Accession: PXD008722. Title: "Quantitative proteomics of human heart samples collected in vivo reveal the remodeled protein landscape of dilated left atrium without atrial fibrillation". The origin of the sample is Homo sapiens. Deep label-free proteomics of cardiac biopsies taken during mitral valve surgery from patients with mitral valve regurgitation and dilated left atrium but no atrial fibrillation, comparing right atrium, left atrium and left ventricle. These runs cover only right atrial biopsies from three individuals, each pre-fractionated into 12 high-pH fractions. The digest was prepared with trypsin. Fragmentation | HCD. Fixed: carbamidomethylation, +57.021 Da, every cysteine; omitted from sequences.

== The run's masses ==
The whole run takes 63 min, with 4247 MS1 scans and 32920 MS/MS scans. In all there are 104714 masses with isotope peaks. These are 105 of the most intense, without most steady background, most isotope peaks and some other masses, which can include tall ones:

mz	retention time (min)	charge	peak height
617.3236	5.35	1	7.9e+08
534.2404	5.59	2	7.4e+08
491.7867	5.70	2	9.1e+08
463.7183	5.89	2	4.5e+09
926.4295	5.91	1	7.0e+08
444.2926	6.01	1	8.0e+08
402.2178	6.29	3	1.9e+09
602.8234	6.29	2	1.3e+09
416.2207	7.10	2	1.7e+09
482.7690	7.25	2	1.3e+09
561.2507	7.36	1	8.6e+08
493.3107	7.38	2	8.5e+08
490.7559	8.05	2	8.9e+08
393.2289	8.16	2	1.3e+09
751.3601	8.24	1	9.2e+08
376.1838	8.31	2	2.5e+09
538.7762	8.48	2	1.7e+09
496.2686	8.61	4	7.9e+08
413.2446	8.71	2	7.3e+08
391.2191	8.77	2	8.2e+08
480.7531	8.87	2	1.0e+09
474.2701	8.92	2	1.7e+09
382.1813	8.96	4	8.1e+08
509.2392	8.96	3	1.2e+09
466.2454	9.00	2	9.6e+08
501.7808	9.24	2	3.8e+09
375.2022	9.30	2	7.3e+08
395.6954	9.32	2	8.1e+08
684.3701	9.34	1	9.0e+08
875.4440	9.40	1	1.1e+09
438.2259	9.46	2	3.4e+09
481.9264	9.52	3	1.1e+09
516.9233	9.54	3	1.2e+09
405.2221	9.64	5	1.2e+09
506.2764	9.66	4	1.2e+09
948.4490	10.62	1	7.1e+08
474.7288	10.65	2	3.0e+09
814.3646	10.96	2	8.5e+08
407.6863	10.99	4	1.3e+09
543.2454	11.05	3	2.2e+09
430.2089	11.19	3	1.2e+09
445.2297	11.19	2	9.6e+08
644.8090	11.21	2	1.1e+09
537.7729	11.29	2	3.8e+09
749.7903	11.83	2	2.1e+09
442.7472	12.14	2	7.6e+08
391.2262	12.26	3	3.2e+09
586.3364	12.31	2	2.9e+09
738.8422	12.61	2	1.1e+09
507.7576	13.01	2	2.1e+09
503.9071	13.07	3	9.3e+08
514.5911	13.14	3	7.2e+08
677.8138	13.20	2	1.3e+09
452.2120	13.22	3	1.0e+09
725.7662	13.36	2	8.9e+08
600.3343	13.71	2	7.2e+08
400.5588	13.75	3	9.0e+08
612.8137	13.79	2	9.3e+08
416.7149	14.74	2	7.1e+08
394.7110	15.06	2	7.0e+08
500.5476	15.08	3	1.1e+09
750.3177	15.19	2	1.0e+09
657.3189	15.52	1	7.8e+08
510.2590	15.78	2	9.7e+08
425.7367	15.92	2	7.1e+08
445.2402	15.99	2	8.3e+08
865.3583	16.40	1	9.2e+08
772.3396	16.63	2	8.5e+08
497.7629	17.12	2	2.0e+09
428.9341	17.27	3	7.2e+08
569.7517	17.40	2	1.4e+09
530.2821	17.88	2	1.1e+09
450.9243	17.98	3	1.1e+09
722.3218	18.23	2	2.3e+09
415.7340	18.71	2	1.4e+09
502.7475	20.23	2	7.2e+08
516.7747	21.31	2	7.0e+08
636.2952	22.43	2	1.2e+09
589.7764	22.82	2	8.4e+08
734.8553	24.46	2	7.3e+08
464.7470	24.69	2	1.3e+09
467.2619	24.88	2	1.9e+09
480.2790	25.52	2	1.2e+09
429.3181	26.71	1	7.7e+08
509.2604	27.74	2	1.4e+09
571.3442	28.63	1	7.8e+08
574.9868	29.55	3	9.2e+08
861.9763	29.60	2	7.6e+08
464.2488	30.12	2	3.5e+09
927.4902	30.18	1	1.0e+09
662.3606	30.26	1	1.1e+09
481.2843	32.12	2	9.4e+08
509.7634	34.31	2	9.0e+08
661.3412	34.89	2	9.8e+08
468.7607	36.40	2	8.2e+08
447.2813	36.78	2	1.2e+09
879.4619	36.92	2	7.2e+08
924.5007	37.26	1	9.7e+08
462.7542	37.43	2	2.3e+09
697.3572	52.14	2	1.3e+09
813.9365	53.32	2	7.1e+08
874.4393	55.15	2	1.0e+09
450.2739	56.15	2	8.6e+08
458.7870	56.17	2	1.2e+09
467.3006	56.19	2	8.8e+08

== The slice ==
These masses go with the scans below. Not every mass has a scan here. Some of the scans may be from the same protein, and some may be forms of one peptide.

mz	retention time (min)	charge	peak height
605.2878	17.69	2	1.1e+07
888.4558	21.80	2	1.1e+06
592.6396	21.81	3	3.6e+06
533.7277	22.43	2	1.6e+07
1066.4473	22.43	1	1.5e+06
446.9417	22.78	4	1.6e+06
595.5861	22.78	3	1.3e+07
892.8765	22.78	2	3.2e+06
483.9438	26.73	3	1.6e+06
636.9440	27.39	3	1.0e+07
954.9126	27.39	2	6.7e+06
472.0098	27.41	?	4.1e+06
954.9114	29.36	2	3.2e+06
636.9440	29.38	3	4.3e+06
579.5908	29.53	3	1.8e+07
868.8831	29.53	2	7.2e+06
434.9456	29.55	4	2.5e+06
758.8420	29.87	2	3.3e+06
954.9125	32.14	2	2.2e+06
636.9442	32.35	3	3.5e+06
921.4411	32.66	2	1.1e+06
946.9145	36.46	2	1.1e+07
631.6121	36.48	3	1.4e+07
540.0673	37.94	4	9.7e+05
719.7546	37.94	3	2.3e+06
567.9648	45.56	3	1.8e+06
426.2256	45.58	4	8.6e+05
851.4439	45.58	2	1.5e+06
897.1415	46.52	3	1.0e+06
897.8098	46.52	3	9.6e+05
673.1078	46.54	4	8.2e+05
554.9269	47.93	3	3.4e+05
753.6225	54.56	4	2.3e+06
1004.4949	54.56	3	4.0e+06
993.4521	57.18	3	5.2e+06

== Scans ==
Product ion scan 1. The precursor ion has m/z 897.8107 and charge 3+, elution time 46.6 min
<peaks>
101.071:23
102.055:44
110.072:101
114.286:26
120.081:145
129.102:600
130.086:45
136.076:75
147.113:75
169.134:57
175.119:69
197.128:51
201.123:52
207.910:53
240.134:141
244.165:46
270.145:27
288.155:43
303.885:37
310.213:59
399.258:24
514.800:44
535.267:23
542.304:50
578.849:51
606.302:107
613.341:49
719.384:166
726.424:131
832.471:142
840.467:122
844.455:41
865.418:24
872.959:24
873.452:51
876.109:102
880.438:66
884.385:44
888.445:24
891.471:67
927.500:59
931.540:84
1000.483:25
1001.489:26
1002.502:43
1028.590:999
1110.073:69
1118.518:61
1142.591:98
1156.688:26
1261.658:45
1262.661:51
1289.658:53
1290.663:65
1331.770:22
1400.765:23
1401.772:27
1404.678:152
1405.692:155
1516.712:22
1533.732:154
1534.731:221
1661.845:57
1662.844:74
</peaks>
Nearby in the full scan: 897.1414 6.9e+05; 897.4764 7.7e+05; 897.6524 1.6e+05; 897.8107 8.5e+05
Candidate sequences:
  VRTANALNSTNFDEKPVIIASCLR picked at isotope +2, firm, 99%
Source protein: ABC-type organic anion transporter ABCA8 (ABCA8, O94911)
Matched peaks:
175.119 y1+
535.267 y4+
606.302 y5+
719.384 y6+
832.471 y7+
931.540 y8+
1028.590 y9+
514.800 y9++
1156.688 y10+
578.849 y10++
1400.765 y12+
542.304 b5+
613.341 b6+
726.424 b7+
840.467 b8+
927.500 b9+
1142.591 b11+
1289.658 b12+
1404.678 b13+
1533.732 b14+
872.959 y15-H2O++
873.452 y15-NH3++
120.081 b2-NH3++
1516.712 b14-NH3+
1261.658 a12+
891.471 precursor-NH3+++
169.134 int(PV-CO)
197.128 int(PV)
310.213 int(PVI)
102.055 imm(E)
1262.661 a12+ isotope
1290.663 b12+ isotope
1401.772 y12+ isotope
1405.692 b13+ isotope
1534.731 b14+ isotope

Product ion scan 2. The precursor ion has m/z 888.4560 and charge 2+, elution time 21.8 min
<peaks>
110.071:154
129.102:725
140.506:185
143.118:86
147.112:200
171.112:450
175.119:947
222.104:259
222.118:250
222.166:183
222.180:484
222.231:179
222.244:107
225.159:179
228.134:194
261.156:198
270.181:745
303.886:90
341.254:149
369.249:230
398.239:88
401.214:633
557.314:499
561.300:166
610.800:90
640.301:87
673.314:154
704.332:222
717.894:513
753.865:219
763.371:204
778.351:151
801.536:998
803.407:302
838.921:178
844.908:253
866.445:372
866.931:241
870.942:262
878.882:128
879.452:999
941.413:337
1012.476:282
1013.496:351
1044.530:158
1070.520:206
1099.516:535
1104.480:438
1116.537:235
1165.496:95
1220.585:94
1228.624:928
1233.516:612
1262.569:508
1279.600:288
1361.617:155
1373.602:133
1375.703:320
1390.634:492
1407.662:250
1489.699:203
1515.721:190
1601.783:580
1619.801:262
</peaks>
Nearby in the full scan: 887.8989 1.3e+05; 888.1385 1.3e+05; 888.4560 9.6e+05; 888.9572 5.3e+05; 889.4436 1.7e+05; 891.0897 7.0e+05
Candidate sequences:
  VAVVQYSGTGQQ[+0.9840]RPER, fair, 65%
  VAVVQYSGTGQ[+0.9840]QRPER, speculative, 30%
Source protein: Collagen alpha-1(VI) chain (COL6A1, P12109)
Matched peaks for the first candidate:
175.119 y1+
401.214 y3+
557.314 y4+
1116.537 y10+
1279.600 y11+
640.301 y11++
1407.662 y12+
704.332 y12++
753.865 y13++
803.407 y14++
838.921 y15++
171.112 b2+
270.181 b3+
369.249 b4+
1375.703 b13+
1601.783 b15+
1012.476 y9-NH3+
1099.516 y10-NH3+
1262.569 y11-NH3+
1390.634 y12-NH3+
1489.699 y13-NH3+
143.118 a2+
341.254 a4+
879.452 precursor-H2O++
228.134 int(VQ)
398.239 int(AVVQ)

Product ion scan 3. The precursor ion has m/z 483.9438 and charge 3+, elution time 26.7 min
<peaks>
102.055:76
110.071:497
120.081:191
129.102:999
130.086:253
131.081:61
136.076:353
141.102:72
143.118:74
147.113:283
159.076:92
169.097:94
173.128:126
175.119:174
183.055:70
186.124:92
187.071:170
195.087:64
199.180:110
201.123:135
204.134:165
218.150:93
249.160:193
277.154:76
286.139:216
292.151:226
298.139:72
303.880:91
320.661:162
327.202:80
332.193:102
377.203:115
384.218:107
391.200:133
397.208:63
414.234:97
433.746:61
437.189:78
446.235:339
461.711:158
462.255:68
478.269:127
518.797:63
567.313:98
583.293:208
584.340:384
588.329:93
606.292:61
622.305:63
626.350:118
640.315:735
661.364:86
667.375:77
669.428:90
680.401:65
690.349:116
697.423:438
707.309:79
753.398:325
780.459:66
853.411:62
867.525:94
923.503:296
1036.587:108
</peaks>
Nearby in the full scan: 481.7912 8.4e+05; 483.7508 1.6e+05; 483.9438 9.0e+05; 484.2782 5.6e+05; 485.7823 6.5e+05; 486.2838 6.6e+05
Candidate sequences:
  KGEVLGLLGHNGAGK, good, 95%
Source protein: ABC-type organic anion transporter ABCA8 (ABCA8, O94911) (or a close relative)
Matched peaks:
147.113 y1+
204.134 y2+
332.193 y4+
446.235 y5+
583.293 y6+
292.151 y6++
640.315 y7+
320.661 y7++
753.398 y8+
377.203 y8++
433.746 y9++
923.503 y10+
462.255 y10++
1036.587 y11+
518.797 y11++
661.364 y14++
186.124 b2+
414.234 b4+
584.340 b6+
697.423 b7+
867.525 b9+
588.329 b12++
129.102 y1-H2O+
130.086 y1-NH3+
169.097 b2-NH3+
298.139 b3-NH3+
397.208 b4-NH3+
567.313 b6-NH3+
680.401 b7-NH3+
669.428 a7+
478.269 precursor-NH3+++
159.076 int(GE-CO)
187.071 int(GE)
195.087 int(GH)
286.139 int(GEV)
102.055 imm(E)
110.071 imm(H)

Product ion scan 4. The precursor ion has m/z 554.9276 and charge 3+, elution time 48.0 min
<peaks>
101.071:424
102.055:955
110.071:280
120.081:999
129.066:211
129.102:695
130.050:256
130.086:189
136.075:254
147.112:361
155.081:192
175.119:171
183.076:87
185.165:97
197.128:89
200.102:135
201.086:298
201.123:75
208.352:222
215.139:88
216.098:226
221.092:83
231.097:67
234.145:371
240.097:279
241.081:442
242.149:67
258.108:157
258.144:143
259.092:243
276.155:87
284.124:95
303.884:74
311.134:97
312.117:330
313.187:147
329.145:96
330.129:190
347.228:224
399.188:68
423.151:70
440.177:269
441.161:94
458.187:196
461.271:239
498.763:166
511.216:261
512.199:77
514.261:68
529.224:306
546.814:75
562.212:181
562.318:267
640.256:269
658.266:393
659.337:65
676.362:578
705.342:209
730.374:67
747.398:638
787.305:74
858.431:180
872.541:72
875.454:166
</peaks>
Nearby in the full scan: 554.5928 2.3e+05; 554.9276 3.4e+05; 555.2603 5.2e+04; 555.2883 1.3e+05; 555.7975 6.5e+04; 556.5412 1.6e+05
Candidate sequences: no reliable match

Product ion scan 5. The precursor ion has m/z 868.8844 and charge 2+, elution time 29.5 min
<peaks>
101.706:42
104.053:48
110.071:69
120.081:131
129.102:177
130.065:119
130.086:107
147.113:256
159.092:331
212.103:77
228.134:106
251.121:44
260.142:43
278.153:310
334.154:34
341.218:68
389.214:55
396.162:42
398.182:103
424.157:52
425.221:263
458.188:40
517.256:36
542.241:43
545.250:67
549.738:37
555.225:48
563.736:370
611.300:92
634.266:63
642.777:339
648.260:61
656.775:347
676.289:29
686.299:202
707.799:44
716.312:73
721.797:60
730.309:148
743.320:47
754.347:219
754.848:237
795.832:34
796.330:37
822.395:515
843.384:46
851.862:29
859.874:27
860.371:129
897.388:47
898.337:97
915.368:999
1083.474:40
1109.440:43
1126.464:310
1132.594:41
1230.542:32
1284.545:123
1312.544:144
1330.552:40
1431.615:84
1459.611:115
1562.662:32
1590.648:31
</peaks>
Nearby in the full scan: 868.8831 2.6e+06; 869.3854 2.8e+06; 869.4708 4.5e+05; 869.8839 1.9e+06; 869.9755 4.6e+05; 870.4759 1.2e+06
Candidate sequences:
  NDGHYRGDPNWFMK, firm, 99%
Source protein: Transgelin (TAGLN, Q01995)
Matched peaks:
147.113 y1+
278.153 y2+
425.221 y3+
611.300 y4+
822.395 y6+
754.347 y12++
424.157 b4+
743.320 b6+
915.368 b8+
458.188 b8++
1126.464 b10+
563.736 b10++
1312.544 b11+
656.775 b11++
1459.611 b12+
730.309 b12++
1590.648 b13+
795.832 b13++
129.102 y1-H2O+
130.086 y1-NH3+
260.142 y2-H2O+
898.337 b8-NH3+
1109.440 b10-NH3+
555.225 b10-NH3++
648.260 b11-NH3++
721.797 b12-NH3++
396.162 a4+
1284.545 a11+
1431.615 a12+
1562.662 a13+
859.874 precursor-H2O++
860.371 precursor-NH3++
212.103 int(PN)
334.154 int(WF)
398.182 int(PNW)
545.250 int(PNWF)
676.289 int(PNWFM)
104.053 imm(M)
110.071 imm(H)
120.081 imm(F)
159.092 imm(W)
754.848 y12++ isotope
796.330 b13++ isotope

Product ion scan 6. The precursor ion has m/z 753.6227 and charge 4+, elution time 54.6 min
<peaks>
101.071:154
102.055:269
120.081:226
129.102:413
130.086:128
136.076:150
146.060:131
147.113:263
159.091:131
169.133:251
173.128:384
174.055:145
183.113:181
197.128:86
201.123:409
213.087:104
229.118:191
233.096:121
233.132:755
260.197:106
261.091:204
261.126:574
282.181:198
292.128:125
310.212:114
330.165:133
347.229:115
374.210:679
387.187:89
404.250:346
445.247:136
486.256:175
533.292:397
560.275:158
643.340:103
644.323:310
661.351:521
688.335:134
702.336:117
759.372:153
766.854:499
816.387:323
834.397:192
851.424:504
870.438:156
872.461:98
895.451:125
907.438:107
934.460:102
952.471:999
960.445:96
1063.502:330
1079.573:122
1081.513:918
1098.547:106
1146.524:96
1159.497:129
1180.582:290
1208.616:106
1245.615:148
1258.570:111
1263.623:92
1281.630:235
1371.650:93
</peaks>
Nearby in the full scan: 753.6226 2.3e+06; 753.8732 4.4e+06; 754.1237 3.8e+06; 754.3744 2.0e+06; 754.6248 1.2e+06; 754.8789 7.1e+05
Candidate sequences:
  M[+15.9949]LLADQGQSWKEEVVTVETW[+3.9949]QEGSLK, good, 90%
Source protein: Glutathione S-transferase P (GSTP1, P09211)
Matched peaks:
147.113 y1+
260.197 y2+
347.229 y3+
404.250 y4+
533.292 y5+
661.351 y6+
851.424 y7+
952.471 y8+
1081.513 y9+
1180.582 y10+
1281.630 y11+
261.126 b2+
374.210 b3+
445.247 b4+
560.275 b5+
688.335 b6+
960.445 b9+
1146.524 b10+
702.336 b12++
766.854 b13++
816.387 b14++
129.102 y1-H2O+
130.086 y1-NH3+
643.340 y6-H2O+
644.323 y6-NH3+
834.397 y7-NH3+
934.460 y8-H2O+
1063.502 y9-H2O+
1263.623 y11-H2O+
197.128 b2-CH4SO+
310.212 b3-CH4SO+
907.438 b16-H2O++
233.132 a2+
173.128 int(VT-CO)
183.113 int(VT-H2O)
201.123 int(VT)
229.118 int(EV)
292.128 int(TW[+3.9949])
330.165 int(TVE)
387.187 int(KEE)
486.256 int(KEEV)
101.071 imm(Q)
102.055 imm(E)
159.091 imm(W)

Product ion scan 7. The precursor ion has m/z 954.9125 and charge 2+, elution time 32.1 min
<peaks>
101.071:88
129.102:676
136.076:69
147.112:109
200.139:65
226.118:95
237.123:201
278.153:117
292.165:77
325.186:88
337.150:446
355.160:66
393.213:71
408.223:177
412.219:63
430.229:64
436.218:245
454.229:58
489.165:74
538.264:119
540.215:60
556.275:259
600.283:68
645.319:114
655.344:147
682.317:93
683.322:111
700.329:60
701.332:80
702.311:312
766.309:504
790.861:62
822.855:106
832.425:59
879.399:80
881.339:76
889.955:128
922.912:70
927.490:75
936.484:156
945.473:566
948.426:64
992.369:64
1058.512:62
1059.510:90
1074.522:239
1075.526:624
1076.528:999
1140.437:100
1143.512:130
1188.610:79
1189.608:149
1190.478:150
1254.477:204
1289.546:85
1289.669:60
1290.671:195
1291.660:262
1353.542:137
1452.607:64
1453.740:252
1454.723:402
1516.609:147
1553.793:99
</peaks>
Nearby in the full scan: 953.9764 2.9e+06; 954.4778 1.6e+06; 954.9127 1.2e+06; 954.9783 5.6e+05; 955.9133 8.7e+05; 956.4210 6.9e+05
Candidate sequences:
  TYKYVNMQDPEM[+15.9949]DMK, good, 95%
Source protein: NADH dehydrogenase [ubiquinone] iron-sulfur protein 8, mitochondrial (NDUFS8, O00217)
Matched peaks:
147.112 y1+
278.153 y2+
540.215 y4+
766.309 y6+
881.339 y7+
1140.437 y9+
1254.477 y10+
1353.542 y11+
1516.609 y12+
822.855 y13++
393.213 b3+
556.275 b4+
655.344 b5+
1143.512 b9+
129.102 y1-H2O+
702.311 y6-CH4SO+
992.369 y8-NH3+
1190.478 y10-CH4SO+
1289.546 y11-CH4SO+
1452.607 y12-CH4SO+
790.861 y13-CH4SO++
538.264 b4-H2O+
237.123 a2+
922.912 precursor-CH4SO++
489.165 int(DPEM[+15.9949])
101.071 imm(Q)
136.076 imm(Y)

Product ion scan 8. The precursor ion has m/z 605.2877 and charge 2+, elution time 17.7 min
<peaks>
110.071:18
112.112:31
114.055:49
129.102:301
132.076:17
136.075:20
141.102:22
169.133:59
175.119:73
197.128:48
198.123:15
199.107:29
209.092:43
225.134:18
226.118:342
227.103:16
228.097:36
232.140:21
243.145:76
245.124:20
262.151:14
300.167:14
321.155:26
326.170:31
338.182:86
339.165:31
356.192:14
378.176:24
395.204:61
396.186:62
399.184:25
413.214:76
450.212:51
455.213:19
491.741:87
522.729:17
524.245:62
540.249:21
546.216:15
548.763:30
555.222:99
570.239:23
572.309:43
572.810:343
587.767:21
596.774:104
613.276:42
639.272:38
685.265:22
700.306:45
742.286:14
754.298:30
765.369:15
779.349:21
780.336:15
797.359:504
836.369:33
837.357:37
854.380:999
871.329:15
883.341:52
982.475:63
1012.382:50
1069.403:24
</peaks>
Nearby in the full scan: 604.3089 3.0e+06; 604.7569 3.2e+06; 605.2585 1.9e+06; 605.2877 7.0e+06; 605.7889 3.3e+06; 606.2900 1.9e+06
Candidate sequences:
  [+42.0106]-ANKGPSYGMSR, firm, 99%
Source protein: Transgelin (TAGLN, Q01995)
Matched peaks:
175.119 y1+
262.151 y2+
450.212 y4+
613.276 y5+
700.306 y6+
797.359 y7+
399.184 y7++
854.380 y8+
982.475 y9+
491.741 y9++
548.763 y10++
114.055 b1+
228.097 b2+
356.192 b3+
413.214 b4+
245.124 y2-NH3+
779.349 y7-H2O+
780.336 y7-NH3+
836.369 y8-H2O+
837.357 y8-NH3+
540.249 y10-NH3++
338.182 b3-H2O+
339.165 b3-NH3+
395.204 b4-H2O+
396.186 b4-NH3+
596.774 precursor-NH3++
243.145 int(NK)
300.167 int(NKG)
136.075 imm(Y)

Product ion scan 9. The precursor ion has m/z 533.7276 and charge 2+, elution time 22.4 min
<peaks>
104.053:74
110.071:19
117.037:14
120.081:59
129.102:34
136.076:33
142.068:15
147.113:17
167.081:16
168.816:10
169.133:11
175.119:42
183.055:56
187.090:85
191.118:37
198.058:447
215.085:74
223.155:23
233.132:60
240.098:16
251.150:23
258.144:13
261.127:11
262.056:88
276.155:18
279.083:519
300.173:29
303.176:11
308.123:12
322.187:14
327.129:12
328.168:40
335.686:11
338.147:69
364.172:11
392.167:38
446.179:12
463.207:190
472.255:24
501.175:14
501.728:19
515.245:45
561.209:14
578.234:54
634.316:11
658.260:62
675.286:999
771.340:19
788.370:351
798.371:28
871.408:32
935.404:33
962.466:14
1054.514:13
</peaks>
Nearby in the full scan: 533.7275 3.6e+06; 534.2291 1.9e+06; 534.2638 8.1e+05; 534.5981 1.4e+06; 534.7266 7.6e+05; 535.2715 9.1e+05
Candidate sequences:
  MM[+15.9949]IPDCQR, good, 95%
Source protein: Tubulin-specific chaperone A (TBCA, O75347)
Matched peaks:
175.119 y1+
303.176 y2+
463.207 y3+
578.234 y4+
675.286 y5+
338.147 y5++
788.370 y6+
935.404 y7+
279.083 b2+
392.167 b3+
446.179 y3-NH3+
561.209 y4-NH3+
658.260 y5-NH3+
771.340 y6-NH3+
871.408 y7-CH4SO+
215.085 b2-CH4SO+
328.168 b3-CH4SO+
364.172 a3+
501.728 precursor-CH4SO++
233.132 int(M[+15.9949]I-CO)
261.127 int(M[+15.9949]I)
501.175 int(PDCQ)
104.053 imm(M)

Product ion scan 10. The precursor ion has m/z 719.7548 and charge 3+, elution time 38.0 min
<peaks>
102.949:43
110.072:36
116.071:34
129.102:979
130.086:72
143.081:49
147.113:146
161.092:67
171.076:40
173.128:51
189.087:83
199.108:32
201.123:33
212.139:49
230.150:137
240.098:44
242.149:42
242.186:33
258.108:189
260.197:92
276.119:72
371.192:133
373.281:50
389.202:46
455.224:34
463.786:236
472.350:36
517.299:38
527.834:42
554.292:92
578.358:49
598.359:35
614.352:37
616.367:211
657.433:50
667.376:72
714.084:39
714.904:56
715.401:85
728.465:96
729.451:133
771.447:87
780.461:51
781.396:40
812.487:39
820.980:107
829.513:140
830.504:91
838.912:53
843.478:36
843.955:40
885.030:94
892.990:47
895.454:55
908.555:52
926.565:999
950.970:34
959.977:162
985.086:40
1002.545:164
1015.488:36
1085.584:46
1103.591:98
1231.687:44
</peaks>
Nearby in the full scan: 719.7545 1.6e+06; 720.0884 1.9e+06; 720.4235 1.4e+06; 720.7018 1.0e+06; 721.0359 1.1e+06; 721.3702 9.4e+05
Candidate sequences:
  STSIKVITGDTKPTAGQVLLK, firm, 99%
Source protein: ABC-type organic anion transporter ABCA8 (ABCA8, O94911)
Matched peaks:
147.113 y1+
260.197 y2+
373.281 y3+
472.350 y4+
657.433 y6+
728.465 y7+
829.513 y8+
926.565 y9+
463.786 y9++
527.834 y10++
578.358 y11++
714.904 y14++
771.447 y15++
820.980 y16++
885.030 y17++
985.086 y19++
189.087 b2+
276.119 b3+
389.202 b4+
517.299 b5+
616.367 b6+
729.451 b7+
830.504 b8+
1002.545 b10+
1103.591 b11+
1231.687 b12+
715.401 b14++
892.990 b18++
129.102 y1-H2O+
130.086 y1-NH3+
242.186 y2-H2O+
908.555 y9-H2O+
171.076 b2-H2O+
258.108 b3-H2O+
371.192 b4-H2O+
598.359 b6-H2O+
812.487 b8-H2O+
1085.584 b11-H2O+
161.092 a2+
714.084 precursor-NH3+++
173.128 int(SI-CO)
199.108 int(PT)
201.123 int(SI)
212.139 int(TK-H2O)
230.150 int(TK)
455.224 int(PTAGQ)
554.292 int(PTAGQV)

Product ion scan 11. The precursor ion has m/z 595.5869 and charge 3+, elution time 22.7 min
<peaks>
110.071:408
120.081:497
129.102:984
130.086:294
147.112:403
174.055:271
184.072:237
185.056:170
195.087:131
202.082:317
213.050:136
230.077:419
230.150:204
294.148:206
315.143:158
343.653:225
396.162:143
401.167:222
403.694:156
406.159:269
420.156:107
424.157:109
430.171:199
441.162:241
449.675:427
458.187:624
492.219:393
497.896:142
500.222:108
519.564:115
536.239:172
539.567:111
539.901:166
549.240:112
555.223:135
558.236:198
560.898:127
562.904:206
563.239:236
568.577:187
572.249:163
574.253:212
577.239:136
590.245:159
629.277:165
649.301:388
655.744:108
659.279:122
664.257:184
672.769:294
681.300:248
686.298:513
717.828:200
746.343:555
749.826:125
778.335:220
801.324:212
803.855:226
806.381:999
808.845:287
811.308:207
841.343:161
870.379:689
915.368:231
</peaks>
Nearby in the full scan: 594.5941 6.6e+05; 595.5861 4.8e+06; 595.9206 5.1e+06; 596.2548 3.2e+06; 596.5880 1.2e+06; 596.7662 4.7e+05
Compared with scan 5, this peptide measures about 47.98 Da heavier. Shared peaks include that scan's b4+, b8+, b8++ and y1+. Shifted by that mass, divided by the ion's charge: scan 5's y4+ to 659.279, y6+ to 870.379, y12++ to 778.335.
Candidate sequences:
  NDGHYRGDPNW[+31.9898]FM[+15.9949]K, good, 90%
Source protein: Transgelin (TAGLN, Q01995)
Matched peaks:
147.112 y1+
294.148 y2+
659.279 y4+
870.379 y6+
681.300 y10++
749.826 y11++
500.222 y11+++
778.335 y12++
230.077 b2+
424.157 b4+
915.368 b8+
458.187 b8++
672.769 b11++
129.102 y1-H2O+
130.086 y1-NH3+
230.150 y2-CH4SO+
806.381 y6-CH4SO+
649.301 y10-CH4SO++
717.828 y11-CH4SO++
746.343 y12-CH4SO++
213.050 b2-NH3+
449.675 b8-NH3++
555.223 b10-NH3++
664.257 b11-NH3++
811.308 b13-NH3++
202.082 a2+
396.162 a4+
574.253 precursor-CH4SO+++
430.171 int(PNW[+31.9898])
492.219 int(YRGD)
577.239 int(PNW[+31.9898]F)
110.071 imm(H)
120.081 imm(F)

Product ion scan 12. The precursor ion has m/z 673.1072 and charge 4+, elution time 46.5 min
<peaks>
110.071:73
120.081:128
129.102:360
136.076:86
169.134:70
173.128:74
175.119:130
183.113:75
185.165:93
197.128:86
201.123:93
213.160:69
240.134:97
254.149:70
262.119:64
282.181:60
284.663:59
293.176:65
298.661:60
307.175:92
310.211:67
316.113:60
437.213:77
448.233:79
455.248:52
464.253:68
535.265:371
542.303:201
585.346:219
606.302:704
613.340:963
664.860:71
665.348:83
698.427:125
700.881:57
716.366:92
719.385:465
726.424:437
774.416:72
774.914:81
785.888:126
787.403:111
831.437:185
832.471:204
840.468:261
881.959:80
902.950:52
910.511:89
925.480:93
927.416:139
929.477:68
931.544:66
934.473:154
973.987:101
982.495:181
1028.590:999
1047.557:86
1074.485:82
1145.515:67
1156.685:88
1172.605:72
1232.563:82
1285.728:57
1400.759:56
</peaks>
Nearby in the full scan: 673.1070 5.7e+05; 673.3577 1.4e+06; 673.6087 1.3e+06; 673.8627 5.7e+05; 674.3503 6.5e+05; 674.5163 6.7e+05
Candidate sequences:
  VRTANALNSTNFDEKPVIIASCLR, firm, 99%
Source protein: ABC-type organic anion transporter ABCA8 (ABCA8, O94911)
Matched peaks:
175.119 y1+
448.233 y3+
535.265 y4+
606.302 y5+
719.385 y6+
832.471 y7+
931.544 y8+
1028.590 y9+
1156.685 y10+
1285.728 y11+
1400.759 y12+
700.881 y12++
774.416 y13++
831.437 y14++
881.959 y15++
925.480 y16++
982.495 y17++
542.303 b5+
613.340 b6+
307.175 b6++
726.424 b7+
840.468 b8+
464.253 b9++
929.477 b17++
973.987 y17-NH3++
120.081 b2-NH3++
298.661 b6-NH3++
455.248 b9-H2O++
585.346 a6+
698.427 a7+
169.134 int(PV-CO)
185.165 int(VI-CO)
197.128 int(PV)
213.160 int(VI)
262.119 int(NF)
310.211 int(PVI)
774.914 y13++ isotope

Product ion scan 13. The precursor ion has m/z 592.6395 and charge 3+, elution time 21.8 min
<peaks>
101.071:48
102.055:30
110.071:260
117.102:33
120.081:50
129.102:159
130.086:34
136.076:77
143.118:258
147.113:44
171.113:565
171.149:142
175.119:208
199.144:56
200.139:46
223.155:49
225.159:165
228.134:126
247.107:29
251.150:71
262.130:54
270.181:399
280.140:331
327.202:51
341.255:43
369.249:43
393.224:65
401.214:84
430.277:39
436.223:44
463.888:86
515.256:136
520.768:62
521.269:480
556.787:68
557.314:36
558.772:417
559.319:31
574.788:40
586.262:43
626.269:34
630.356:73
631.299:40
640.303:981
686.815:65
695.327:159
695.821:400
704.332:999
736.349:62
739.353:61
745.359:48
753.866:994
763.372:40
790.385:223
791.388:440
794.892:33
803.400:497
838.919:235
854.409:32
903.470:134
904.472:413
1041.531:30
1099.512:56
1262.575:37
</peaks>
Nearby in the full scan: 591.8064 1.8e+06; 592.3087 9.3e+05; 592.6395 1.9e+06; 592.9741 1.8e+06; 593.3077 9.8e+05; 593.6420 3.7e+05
Candidate sequences:
  VAVVQYSGTGQQ[+0.9840]RPER, tentative, 50%
  VAVVQYSGTGQ[+0.9840]QRPER, tentative, 45%
Source protein: Collagen alpha-1(VI) chain (COL6A1, P12109)
Matched peaks for the first candidate:
175.119 y1+
401.214 y3+
557.314 y4+
436.223 y7++
515.256 y9++
558.772 y10++
640.303 y11++
704.332 y12++
753.866 y13++
803.400 y14++
838.919 y15++
171.113 b2+
270.181 b3+
369.249 b4+
854.409 y7-NH3+
1099.512 y10-NH3+
1262.575 y11-NH3+
631.299 y11-H2O++
695.327 y12-H2O++
695.821 y12-NH3++
745.359 y13-NH3++
794.892 y14-NH3++
143.118 a2+
341.255 a4+
171.149 int(VV-CO)
199.144 int(VV)
200.139 int(VQ-CO)
228.134 int(VQ)
327.202 int(VVQ)
101.071 imm(Q)
102.055 imm(E)
136.076 imm(Y)

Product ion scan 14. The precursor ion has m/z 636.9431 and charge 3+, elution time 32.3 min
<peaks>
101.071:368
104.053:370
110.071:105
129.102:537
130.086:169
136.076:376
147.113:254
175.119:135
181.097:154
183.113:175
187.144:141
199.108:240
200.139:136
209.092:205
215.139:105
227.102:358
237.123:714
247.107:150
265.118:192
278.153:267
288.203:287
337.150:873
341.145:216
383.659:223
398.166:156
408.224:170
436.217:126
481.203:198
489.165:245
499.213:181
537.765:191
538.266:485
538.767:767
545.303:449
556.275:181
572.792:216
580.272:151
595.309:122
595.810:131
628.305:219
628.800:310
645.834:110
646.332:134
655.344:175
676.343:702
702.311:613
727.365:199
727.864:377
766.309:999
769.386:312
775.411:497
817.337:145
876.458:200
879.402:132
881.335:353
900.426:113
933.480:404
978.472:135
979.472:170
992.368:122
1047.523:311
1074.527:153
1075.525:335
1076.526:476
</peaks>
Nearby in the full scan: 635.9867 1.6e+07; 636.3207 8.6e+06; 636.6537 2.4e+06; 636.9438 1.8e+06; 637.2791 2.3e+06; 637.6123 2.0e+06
The same neutral mass as scan 7, in a different charge state and at about the same time. Shared peaks include that scan's b4+, b5+, y1+, y2+, y6+ and y7+.
Candidate sequences:
  TYKYVNMQDPEM[+15.9949]DMK, good, 95%
Source protein: NADH dehydrogenase [ubiquinone] iron-sulfur protein 8, mitochondrial (NDUFS8, O00217)
Matched peaks:
147.113 y1+
278.153 y2+
766.309 y6+
383.659 y6++
881.335 y7+
265.118 b2+
556.275 b4+
655.344 b5+
769.386 b6+
900.426 b7+
129.102 y1-H2O+
130.086 y1-NH3+
702.311 y6-CH4SO+
817.337 y7-CH4SO+
992.368 y8-NH3+
247.107 b2-H2O+
538.266 b4-H2O+
237.123 a2+
341.145 int(QDP)
489.165 int(DPEM[+15.9949])
101.071 imm(Q)
104.053 imm(M)
136.076 imm(Y)

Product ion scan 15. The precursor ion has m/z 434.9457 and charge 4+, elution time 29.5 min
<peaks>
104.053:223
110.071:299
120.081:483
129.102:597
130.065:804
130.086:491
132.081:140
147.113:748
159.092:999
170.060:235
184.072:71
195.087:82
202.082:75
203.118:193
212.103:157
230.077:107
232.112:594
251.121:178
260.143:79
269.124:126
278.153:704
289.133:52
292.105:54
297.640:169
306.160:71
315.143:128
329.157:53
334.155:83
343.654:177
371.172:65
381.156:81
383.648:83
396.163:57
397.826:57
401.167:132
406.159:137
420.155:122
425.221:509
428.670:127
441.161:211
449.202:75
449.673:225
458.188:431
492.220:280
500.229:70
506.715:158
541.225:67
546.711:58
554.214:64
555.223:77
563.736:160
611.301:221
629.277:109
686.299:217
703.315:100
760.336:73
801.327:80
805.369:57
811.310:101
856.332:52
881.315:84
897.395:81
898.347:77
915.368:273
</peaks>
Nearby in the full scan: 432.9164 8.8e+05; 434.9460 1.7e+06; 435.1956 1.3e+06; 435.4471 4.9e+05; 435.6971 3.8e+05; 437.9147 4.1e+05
Same neutral mass as scan 5, at another charge and at about the same time. Recurring here: that scan's b8+, b8++, b10++, y1+, y2+, y3+ and y4+.
Candidate sequences:
  NDGHYRGDPNWFMK, firm, 99%
Source protein: Transgelin (TAGLN, Q01995)
Matched peaks:
147.113 y1+
278.153 y2+
425.221 y3+
611.301 y4+
230.077 b2+
915.368 b8+
458.188 b8++
506.715 b9++
563.736 b10++
129.102 y1-H2O+
130.086 y1-NH3+
260.143 y2-H2O+
297.640 y4-NH3++
805.369 y6-NH3+
898.347 b8-NH3+
449.673 b8-NH3++
555.223 b10-NH3++
202.082 a2+
195.087 int(GH)
212.103 int(PN)
306.160 int(WF-CO)
329.157 int(RGD)
334.155 int(WF)
492.220 int(YRGD)
104.053 imm(M)
110.071 imm(H)
120.081 imm(F)
159.092 imm(W)

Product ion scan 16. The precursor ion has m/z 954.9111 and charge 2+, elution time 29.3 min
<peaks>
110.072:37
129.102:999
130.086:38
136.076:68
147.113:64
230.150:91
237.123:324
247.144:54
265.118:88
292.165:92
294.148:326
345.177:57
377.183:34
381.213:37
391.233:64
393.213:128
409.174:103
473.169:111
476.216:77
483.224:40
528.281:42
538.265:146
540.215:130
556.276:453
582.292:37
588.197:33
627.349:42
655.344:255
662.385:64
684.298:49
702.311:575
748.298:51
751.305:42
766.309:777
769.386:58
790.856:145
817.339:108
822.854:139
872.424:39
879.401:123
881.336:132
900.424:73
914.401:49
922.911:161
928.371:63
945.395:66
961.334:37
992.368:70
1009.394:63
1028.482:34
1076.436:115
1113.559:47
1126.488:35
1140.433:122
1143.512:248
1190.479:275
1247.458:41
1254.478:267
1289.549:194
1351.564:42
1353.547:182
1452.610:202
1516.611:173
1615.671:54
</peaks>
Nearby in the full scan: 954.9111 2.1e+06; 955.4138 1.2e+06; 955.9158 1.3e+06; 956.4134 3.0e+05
Same neutral mass as scan 14, at another charge, but 3 min earlier. A modification may sit on another residue here, which would move the fragments between the two sites. Recurring here: scan 14's b2+, b4+, b5+, b6+, b7+, y1+, y6+ and y7+.
Candidate sequences:
  TYKYVNMQDPEMDM[+15.9949]K, firm, 99%
Source protein: NADH dehydrogenase [ubiquinone] iron-sulfur protein 8, mitochondrial (NDUFS8, O00217)
Matched peaks:
147.113 y1+
294.148 y2+
409.174 y3+
540.215 y4+
766.309 y6+
881.336 y7+
1009.394 y8+
1140.433 y9+
1254.478 y10+
1353.547 y11+
1516.611 y12+
822.854 y13++
265.118 b2+
393.213 b3+
556.276 b4+
655.344 b5+
769.386 b6+
900.424 b7+
1028.482 b8+
1143.512 b9+
1615.671 b13+
129.102 y1-H2O+
130.086 y1-NH3+
230.150 y2-CH4SO+
345.177 y3-CH4SO+
476.216 y4-CH4SO+
702.311 y6-CH4SO+
748.298 y6-H2O+
817.339 y7-CH4SO+
945.395 y8-CH4SO+
992.368 y8-NH3+
1076.436 y9-CH4SO+
1190.479 y10-CH4SO+
1289.549 y11-CH4SO+
1452.610 y12-CH4SO+
790.856 y13-CH4SO++
538.265 b4-H2O+
1126.488 b9-NH3+
237.123 a2+
528.281 a4+
627.349 a5+
922.911 precursor-CH4SO++
292.165 int(YK)
377.183 int(YVN)
391.233 int(KYV)
473.169 int(DPEM)
136.076 imm(Y)

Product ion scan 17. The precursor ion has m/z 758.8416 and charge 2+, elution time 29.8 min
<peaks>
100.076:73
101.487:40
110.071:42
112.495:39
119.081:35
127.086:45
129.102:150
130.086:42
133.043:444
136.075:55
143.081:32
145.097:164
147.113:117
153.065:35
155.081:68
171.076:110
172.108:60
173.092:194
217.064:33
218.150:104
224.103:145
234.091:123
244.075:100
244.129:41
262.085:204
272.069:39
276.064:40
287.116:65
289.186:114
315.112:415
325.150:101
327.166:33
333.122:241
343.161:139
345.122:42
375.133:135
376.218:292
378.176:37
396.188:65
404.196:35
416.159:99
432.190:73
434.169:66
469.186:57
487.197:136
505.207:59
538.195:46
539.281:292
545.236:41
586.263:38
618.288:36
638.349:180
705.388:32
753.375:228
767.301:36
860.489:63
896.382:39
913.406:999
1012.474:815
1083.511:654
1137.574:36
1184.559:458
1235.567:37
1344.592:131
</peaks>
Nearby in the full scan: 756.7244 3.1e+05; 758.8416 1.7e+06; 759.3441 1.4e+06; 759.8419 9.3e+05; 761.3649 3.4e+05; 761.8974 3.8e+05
Candidate sequences:
  ATCTAVCDVYSAAK, firm, 99%
Source protein: Perilipin-5 (PLIN5, Q00G26)
Matched peaks:
147.113 y1+
218.150 y2+
289.186 y3+
376.218 y4+
539.281 y5+
638.349 y6+
753.375 y7+
913.406 y8+
1012.474 y9+
1083.511 y10+
1184.559 y11+
1344.592 y12+
173.092 b2+
333.122 b3+
434.169 b4+
505.207 b5+
129.102 y1-H2O+
130.086 y1-NH3+
896.382 y8-NH3+
155.081 b2-H2O+
315.112 b3-H2O+
416.159 b4-H2O+
487.197 b5-H2O+
586.263 b6-H2O+
145.097 a2+
143.081 int(AA)
234.091 int(TC-CO)
244.075 int(TC-H2O)
262.085 int(TC)
276.064 int(CD)
375.133 int(VCD)
432.190 int(CTAV)
538.195 int(CDVY)
133.043 imm(C(cam))
136.075 imm(Y)

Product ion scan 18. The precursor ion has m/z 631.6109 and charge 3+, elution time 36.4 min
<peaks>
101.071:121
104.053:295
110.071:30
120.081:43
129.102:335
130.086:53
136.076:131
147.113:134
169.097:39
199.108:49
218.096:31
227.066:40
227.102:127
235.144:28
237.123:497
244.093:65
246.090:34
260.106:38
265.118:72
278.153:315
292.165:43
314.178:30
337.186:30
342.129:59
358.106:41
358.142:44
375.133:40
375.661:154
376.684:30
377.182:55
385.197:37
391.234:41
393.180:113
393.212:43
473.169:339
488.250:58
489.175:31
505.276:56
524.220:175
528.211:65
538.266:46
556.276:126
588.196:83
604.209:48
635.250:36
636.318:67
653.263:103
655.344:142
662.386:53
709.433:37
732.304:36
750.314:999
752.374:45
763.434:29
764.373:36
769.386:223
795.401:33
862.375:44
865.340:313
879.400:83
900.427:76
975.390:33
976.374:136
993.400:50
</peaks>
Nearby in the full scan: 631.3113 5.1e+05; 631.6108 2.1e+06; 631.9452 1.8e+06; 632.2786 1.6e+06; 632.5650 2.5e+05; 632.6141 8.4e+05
Against scan 14, this peptide measures about 16.00 Da lighter. Recurring here: that scan's b2+, b4+, b5+, b6+, b7+, y1+ and y2+. Moved by the same mass, divided by the ion's charge: scan 14's y6+ to 750.314, y6++ to 375.661, y7+ to 865.340.
Candidate sequences:
  TYKYVNMQDPEMDMK, firm, 99%
Source protein: NADH dehydrogenase [ubiquinone] iron-sulfur protein 8, mitochondrial (NDUFS8, O00217)
Matched peaks:
147.113 y1+
278.153 y2+
393.180 y3+
524.220 y4+
653.263 y5+
750.314 y6+
375.661 y6++
865.340 y7+
993.400 y8+
265.118 b2+
393.212 b3+
556.276 b4+
655.344 b5+
769.386 b6+
385.197 b6++
900.427 b7+
129.102 y1-H2O+
130.086 y1-NH3+
635.250 y5-H2O+
732.304 y6-H2O+
975.390 y8-H2O+
976.374 y8-NH3+
538.266 b4-H2O+
376.684 b6-NH3++
237.123 a2+
199.108 int(PE-CO)
218.096 int(NM-CO)
227.102 int(PE)
244.093 int(QD)
246.090 int(NM)
260.106 int(MQ)
292.165 int(YK)
342.129 int(DPE)
358.142 int(PEM)
375.133 int(MQD)
377.182 int(YVN)
391.234 int(KYV)
473.169 int(DPEM)
489.175 int(NMQD)
505.276 int(KYVN)
604.209 int(PEMDM)
101.071 imm(Q)
104.053 imm(M)
136.076 imm(Y)

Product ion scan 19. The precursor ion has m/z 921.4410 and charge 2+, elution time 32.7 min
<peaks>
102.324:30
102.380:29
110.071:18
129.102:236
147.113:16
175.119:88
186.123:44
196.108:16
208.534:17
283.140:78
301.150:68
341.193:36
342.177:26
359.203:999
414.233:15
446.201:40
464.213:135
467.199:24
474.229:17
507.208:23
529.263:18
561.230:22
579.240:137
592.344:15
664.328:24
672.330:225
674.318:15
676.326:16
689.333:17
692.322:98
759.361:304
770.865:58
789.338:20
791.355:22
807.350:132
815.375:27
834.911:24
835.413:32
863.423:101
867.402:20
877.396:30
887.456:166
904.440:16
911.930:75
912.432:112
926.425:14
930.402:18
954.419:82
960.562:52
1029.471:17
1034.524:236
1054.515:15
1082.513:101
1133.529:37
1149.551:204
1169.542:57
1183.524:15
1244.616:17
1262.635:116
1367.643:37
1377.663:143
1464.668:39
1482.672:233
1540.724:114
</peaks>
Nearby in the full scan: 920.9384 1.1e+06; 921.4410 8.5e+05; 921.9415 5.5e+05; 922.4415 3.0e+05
Candidate sequences:
  DGKYDLDFKSPTDPSR picked at isotope +1, firm, 99%
Source protein: Gamma-enolase (ENO2, P09104)
Matched peaks:
175.119 y1+
359.203 y3+
474.229 y4+
672.330 y6+
759.361 y7+
887.456 y8+
1034.524 y9+
1149.551 y10+
1262.635 y11+
1377.663 y12+
689.333 y12++
1540.724 y13+
770.865 y13++
834.911 y14++
863.423 y15++
301.150 b3+
464.213 b4+
579.240 b5+
692.322 b6+
807.350 b7+
954.419 b8+
1082.513 b9+
1169.542 b10+
1367.643 b12+
1482.672 b13+
341.193 y3-H2O+
342.177 y3-NH3+
1244.616 y11-H2O+
283.140 b3-H2O+
446.201 b4-H2O+
561.230 b5-H2O+
674.318 b6-H2O+
789.338 b7-H2O+
1464.668 b13-H2O+
664.328 a6+
926.425 a8+
1054.515 a9+
911.930 precursor-H2O++
912.432 precursor-NH3++
186.123 int(GK)
414.233 int(KSPT)
507.208 int(YDLD)
835.413 y14++ isotope

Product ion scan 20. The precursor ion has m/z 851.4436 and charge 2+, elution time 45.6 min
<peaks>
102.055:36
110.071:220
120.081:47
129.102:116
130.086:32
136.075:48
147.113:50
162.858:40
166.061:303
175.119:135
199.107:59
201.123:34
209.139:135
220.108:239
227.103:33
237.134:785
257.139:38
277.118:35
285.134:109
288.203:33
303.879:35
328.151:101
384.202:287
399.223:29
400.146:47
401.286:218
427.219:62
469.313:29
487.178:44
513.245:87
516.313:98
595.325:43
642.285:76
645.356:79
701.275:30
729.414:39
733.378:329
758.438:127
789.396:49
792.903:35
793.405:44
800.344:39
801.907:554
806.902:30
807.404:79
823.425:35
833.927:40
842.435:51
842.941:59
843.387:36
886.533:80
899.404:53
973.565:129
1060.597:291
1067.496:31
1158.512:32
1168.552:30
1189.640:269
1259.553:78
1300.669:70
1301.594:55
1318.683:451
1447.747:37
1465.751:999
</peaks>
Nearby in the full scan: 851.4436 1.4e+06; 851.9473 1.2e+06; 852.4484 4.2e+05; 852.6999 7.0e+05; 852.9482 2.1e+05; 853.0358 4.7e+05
Candidate sequences:
  VHFEESSKLEDLLR, firm, 99%
Source protein: X-ray repair cross-complementing protein 6 (XRCC6, P12956)
Matched peaks:
175.119 y1+
288.203 y2+
401.286 y3+
516.313 y4+
645.356 y5+
758.438 y6+
886.533 y7+
973.565 y8+
1060.597 y9+
1189.640 y10+
595.325 y10++
1318.683 y11+
1465.751 y12+
733.378 y12++
801.907 y13++
237.134 b2+
384.202 b3+
513.245 b4+
642.285 b5+
1301.594 b11+
1300.669 y11-H2O+
1447.747 y12-H2O+
792.903 y13-H2O++
1168.552 b10-H2O+
209.139 a2+
842.435 precursor-H2O++
257.139 int(HF-CO)
277.118 int(FE)
285.134 int(HF)
102.055 imm(E)
110.071 imm(H)
120.081 imm(F)
793.405 y13-H2O++ isotope
842.941 precursor-H2O++ isotope

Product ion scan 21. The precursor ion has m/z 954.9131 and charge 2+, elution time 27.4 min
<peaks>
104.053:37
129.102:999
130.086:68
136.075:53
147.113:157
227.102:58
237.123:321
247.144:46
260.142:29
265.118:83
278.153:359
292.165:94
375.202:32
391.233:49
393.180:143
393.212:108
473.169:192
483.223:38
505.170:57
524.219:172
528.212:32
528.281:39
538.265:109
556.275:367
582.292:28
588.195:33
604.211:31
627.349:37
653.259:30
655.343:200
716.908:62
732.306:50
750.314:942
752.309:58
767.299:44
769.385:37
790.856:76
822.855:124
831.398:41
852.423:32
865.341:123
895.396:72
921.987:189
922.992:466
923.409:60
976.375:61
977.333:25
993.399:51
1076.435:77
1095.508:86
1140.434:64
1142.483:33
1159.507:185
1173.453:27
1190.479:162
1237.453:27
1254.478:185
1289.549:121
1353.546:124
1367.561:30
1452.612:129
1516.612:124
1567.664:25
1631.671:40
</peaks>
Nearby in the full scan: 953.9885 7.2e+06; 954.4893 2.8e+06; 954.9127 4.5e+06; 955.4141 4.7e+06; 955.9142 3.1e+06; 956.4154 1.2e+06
The same precursor as scan 7, but 5 min earlier. A modification may sit on another residue here, which would move the fragments between the two sites. The peaks in common include scan 7's b5+, y1+, y2+, y9+, y10+, y11+, y12+ and y13++.
Candidate sequences:
  TYKYVNM[+15.9949]QDPEMDMK, firm, 99%
Source protein: NADH dehydrogenase [ubiquinone] iron-sulfur protein 8, mitochondrial (NDUFS8, O00217)
Matched peaks:
147.113 y1+
278.153 y2+
393.180 y3+
524.219 y4+
653.259 y5+
750.314 y6+
865.341 y7+
993.399 y8+
1140.434 y9+
1254.478 y10+
1353.546 y11+
1516.612 y12+
822.855 y13++
265.118 b2+
393.212 b3+
556.275 b4+
655.343 b5+
769.385 b6+
1159.507 b9+
1631.671 b13+
129.102 y1-H2O+
130.086 y1-NH3+
260.142 y2-H2O+
732.306 y6-H2O+
976.375 y8-NH3+
1076.435 y9-CH4SO+
1190.479 y10-CH4SO+
1237.453 y10-NH3+
1289.549 y11-CH4SO+
1452.612 y12-CH4SO+
790.856 y13-CH4SO++
375.202 b3-H2O+
538.265 b4-H2O+
852.423 b7-CH4SO+
1095.508 b9-CH4SO+
1142.483 b9-NH3+
1567.664 b13-CH4SO+
237.123 a2+
528.281 a4+
627.349 a5+
227.102 int(PE)
292.165 int(YK)
391.233 int(KYV)
473.169 int(DPEM)
505.170 int(NM[+15.9949]QD)
604.211 int(PEMDM)
104.053 imm(M)
136.075 imm(Y)

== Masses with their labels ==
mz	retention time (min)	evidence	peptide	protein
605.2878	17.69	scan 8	[+42.0106]-ANKGPSYGMSR	TAGLN
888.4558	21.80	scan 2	VAVVQYSGTGQQ[+0.9840]RPER (site uncertain)	COL6A1
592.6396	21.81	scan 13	VAVVQYSGTGQQ[+0.9840]RPER (site uncertain)	COL6A1
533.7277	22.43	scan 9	MM[+15.9949]IPDCQR	TBCA
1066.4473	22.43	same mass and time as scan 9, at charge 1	MM[+15.9949]IPDCQR	TBCA
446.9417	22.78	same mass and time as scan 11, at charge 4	NDGHYRGDPNW[+31.9898]FM[+15.9949]K	TAGLN
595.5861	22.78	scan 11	NDGHYRGDPNW[+31.9898]FM[+15.9949]K	TAGLN
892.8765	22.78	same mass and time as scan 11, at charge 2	NDGHYRGDPNW[+31.9898]FM[+15.9949]K	TAGLN
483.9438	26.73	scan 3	KGEVLGLLGHNGAGK	ABCA8 (or a close relative)
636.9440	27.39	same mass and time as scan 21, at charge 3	TYKYVNM[+15.9949]QDPEMDMK	NDUFS8
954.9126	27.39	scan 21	TYKYVNM[+15.9949]QDPEMDMK	NDUFS8
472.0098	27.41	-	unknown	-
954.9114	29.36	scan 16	TYKYVNMQDPEMDM[+15.9949]K	NDUFS8
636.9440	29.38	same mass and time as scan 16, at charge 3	TYKYVNMQDPEMDM[+15.9949]K	NDUFS8
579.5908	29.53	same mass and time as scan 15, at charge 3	NDGHYRGDPNWFMK	TAGLN
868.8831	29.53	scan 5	NDGHYRGDPNWFMK	TAGLN
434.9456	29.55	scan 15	NDGHYRGDPNWFMK	TAGLN
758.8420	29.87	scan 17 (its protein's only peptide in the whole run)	ATCTAVCDVYSAAK	PLIN5 (rests on one peptide)
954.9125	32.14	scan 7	TYKYVNMQDPEM[+15.9949]DMK	NDUFS8
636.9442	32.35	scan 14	TYKYVNMQDPEM[+15.9949]DMK	NDUFS8
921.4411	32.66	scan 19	DGKYDLDFKSPTDPSR picked at isotope +1	ENO2
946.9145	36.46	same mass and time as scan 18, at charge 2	TYKYVNMQDPEMDMK	NDUFS8
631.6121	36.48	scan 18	TYKYVNMQDPEMDMK	NDUFS8
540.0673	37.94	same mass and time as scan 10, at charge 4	STSIKVITGDTKPTAGQVLLK	ABCA8
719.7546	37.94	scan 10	STSIKVITGDTKPTAGQVLLK	ABCA8
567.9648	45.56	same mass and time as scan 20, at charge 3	VHFEESSKLEDLLR	XRCC6
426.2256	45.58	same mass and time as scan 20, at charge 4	VHFEESSKLEDLLR	XRCC6
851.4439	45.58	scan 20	VHFEESSKLEDLLR	XRCC6
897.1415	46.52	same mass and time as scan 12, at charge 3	VRTANALNSTNFDEKPVIIASCLR	ABCA8
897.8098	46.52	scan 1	VRTANALNSTNFDEKPVIIASCLR picked at isotope +2	ABCA8
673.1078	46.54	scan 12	VRTANALNSTNFDEKPVIIASCLR	ABCA8
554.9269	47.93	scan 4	unknown	-
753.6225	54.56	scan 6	M[+15.9949]LLADQGQSWKEEVVTVETW[+3.9949]QEGSLK	GSTP1
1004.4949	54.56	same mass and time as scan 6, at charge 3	M[+15.9949]LLADQGQSWKEEVVTVETW[+3.9949]QEGSLK	GSTP1
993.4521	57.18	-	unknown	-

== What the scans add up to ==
- Scans 1, 3, 10 and 12: 3 peptides of ABC-type organic anion transporter ABCA8 (ABCA8, O94911). These scans cover residues 1263-1286 and 1315-1350 of its 1621 residues. 1 of the peptides could also come from a close relative.
- Scans 5, 8, 11 and 15: 2 peptides of Transgelin (TAGLN, Q01995). These scans cover residues 2-12 and 141-154 of its 201 residues.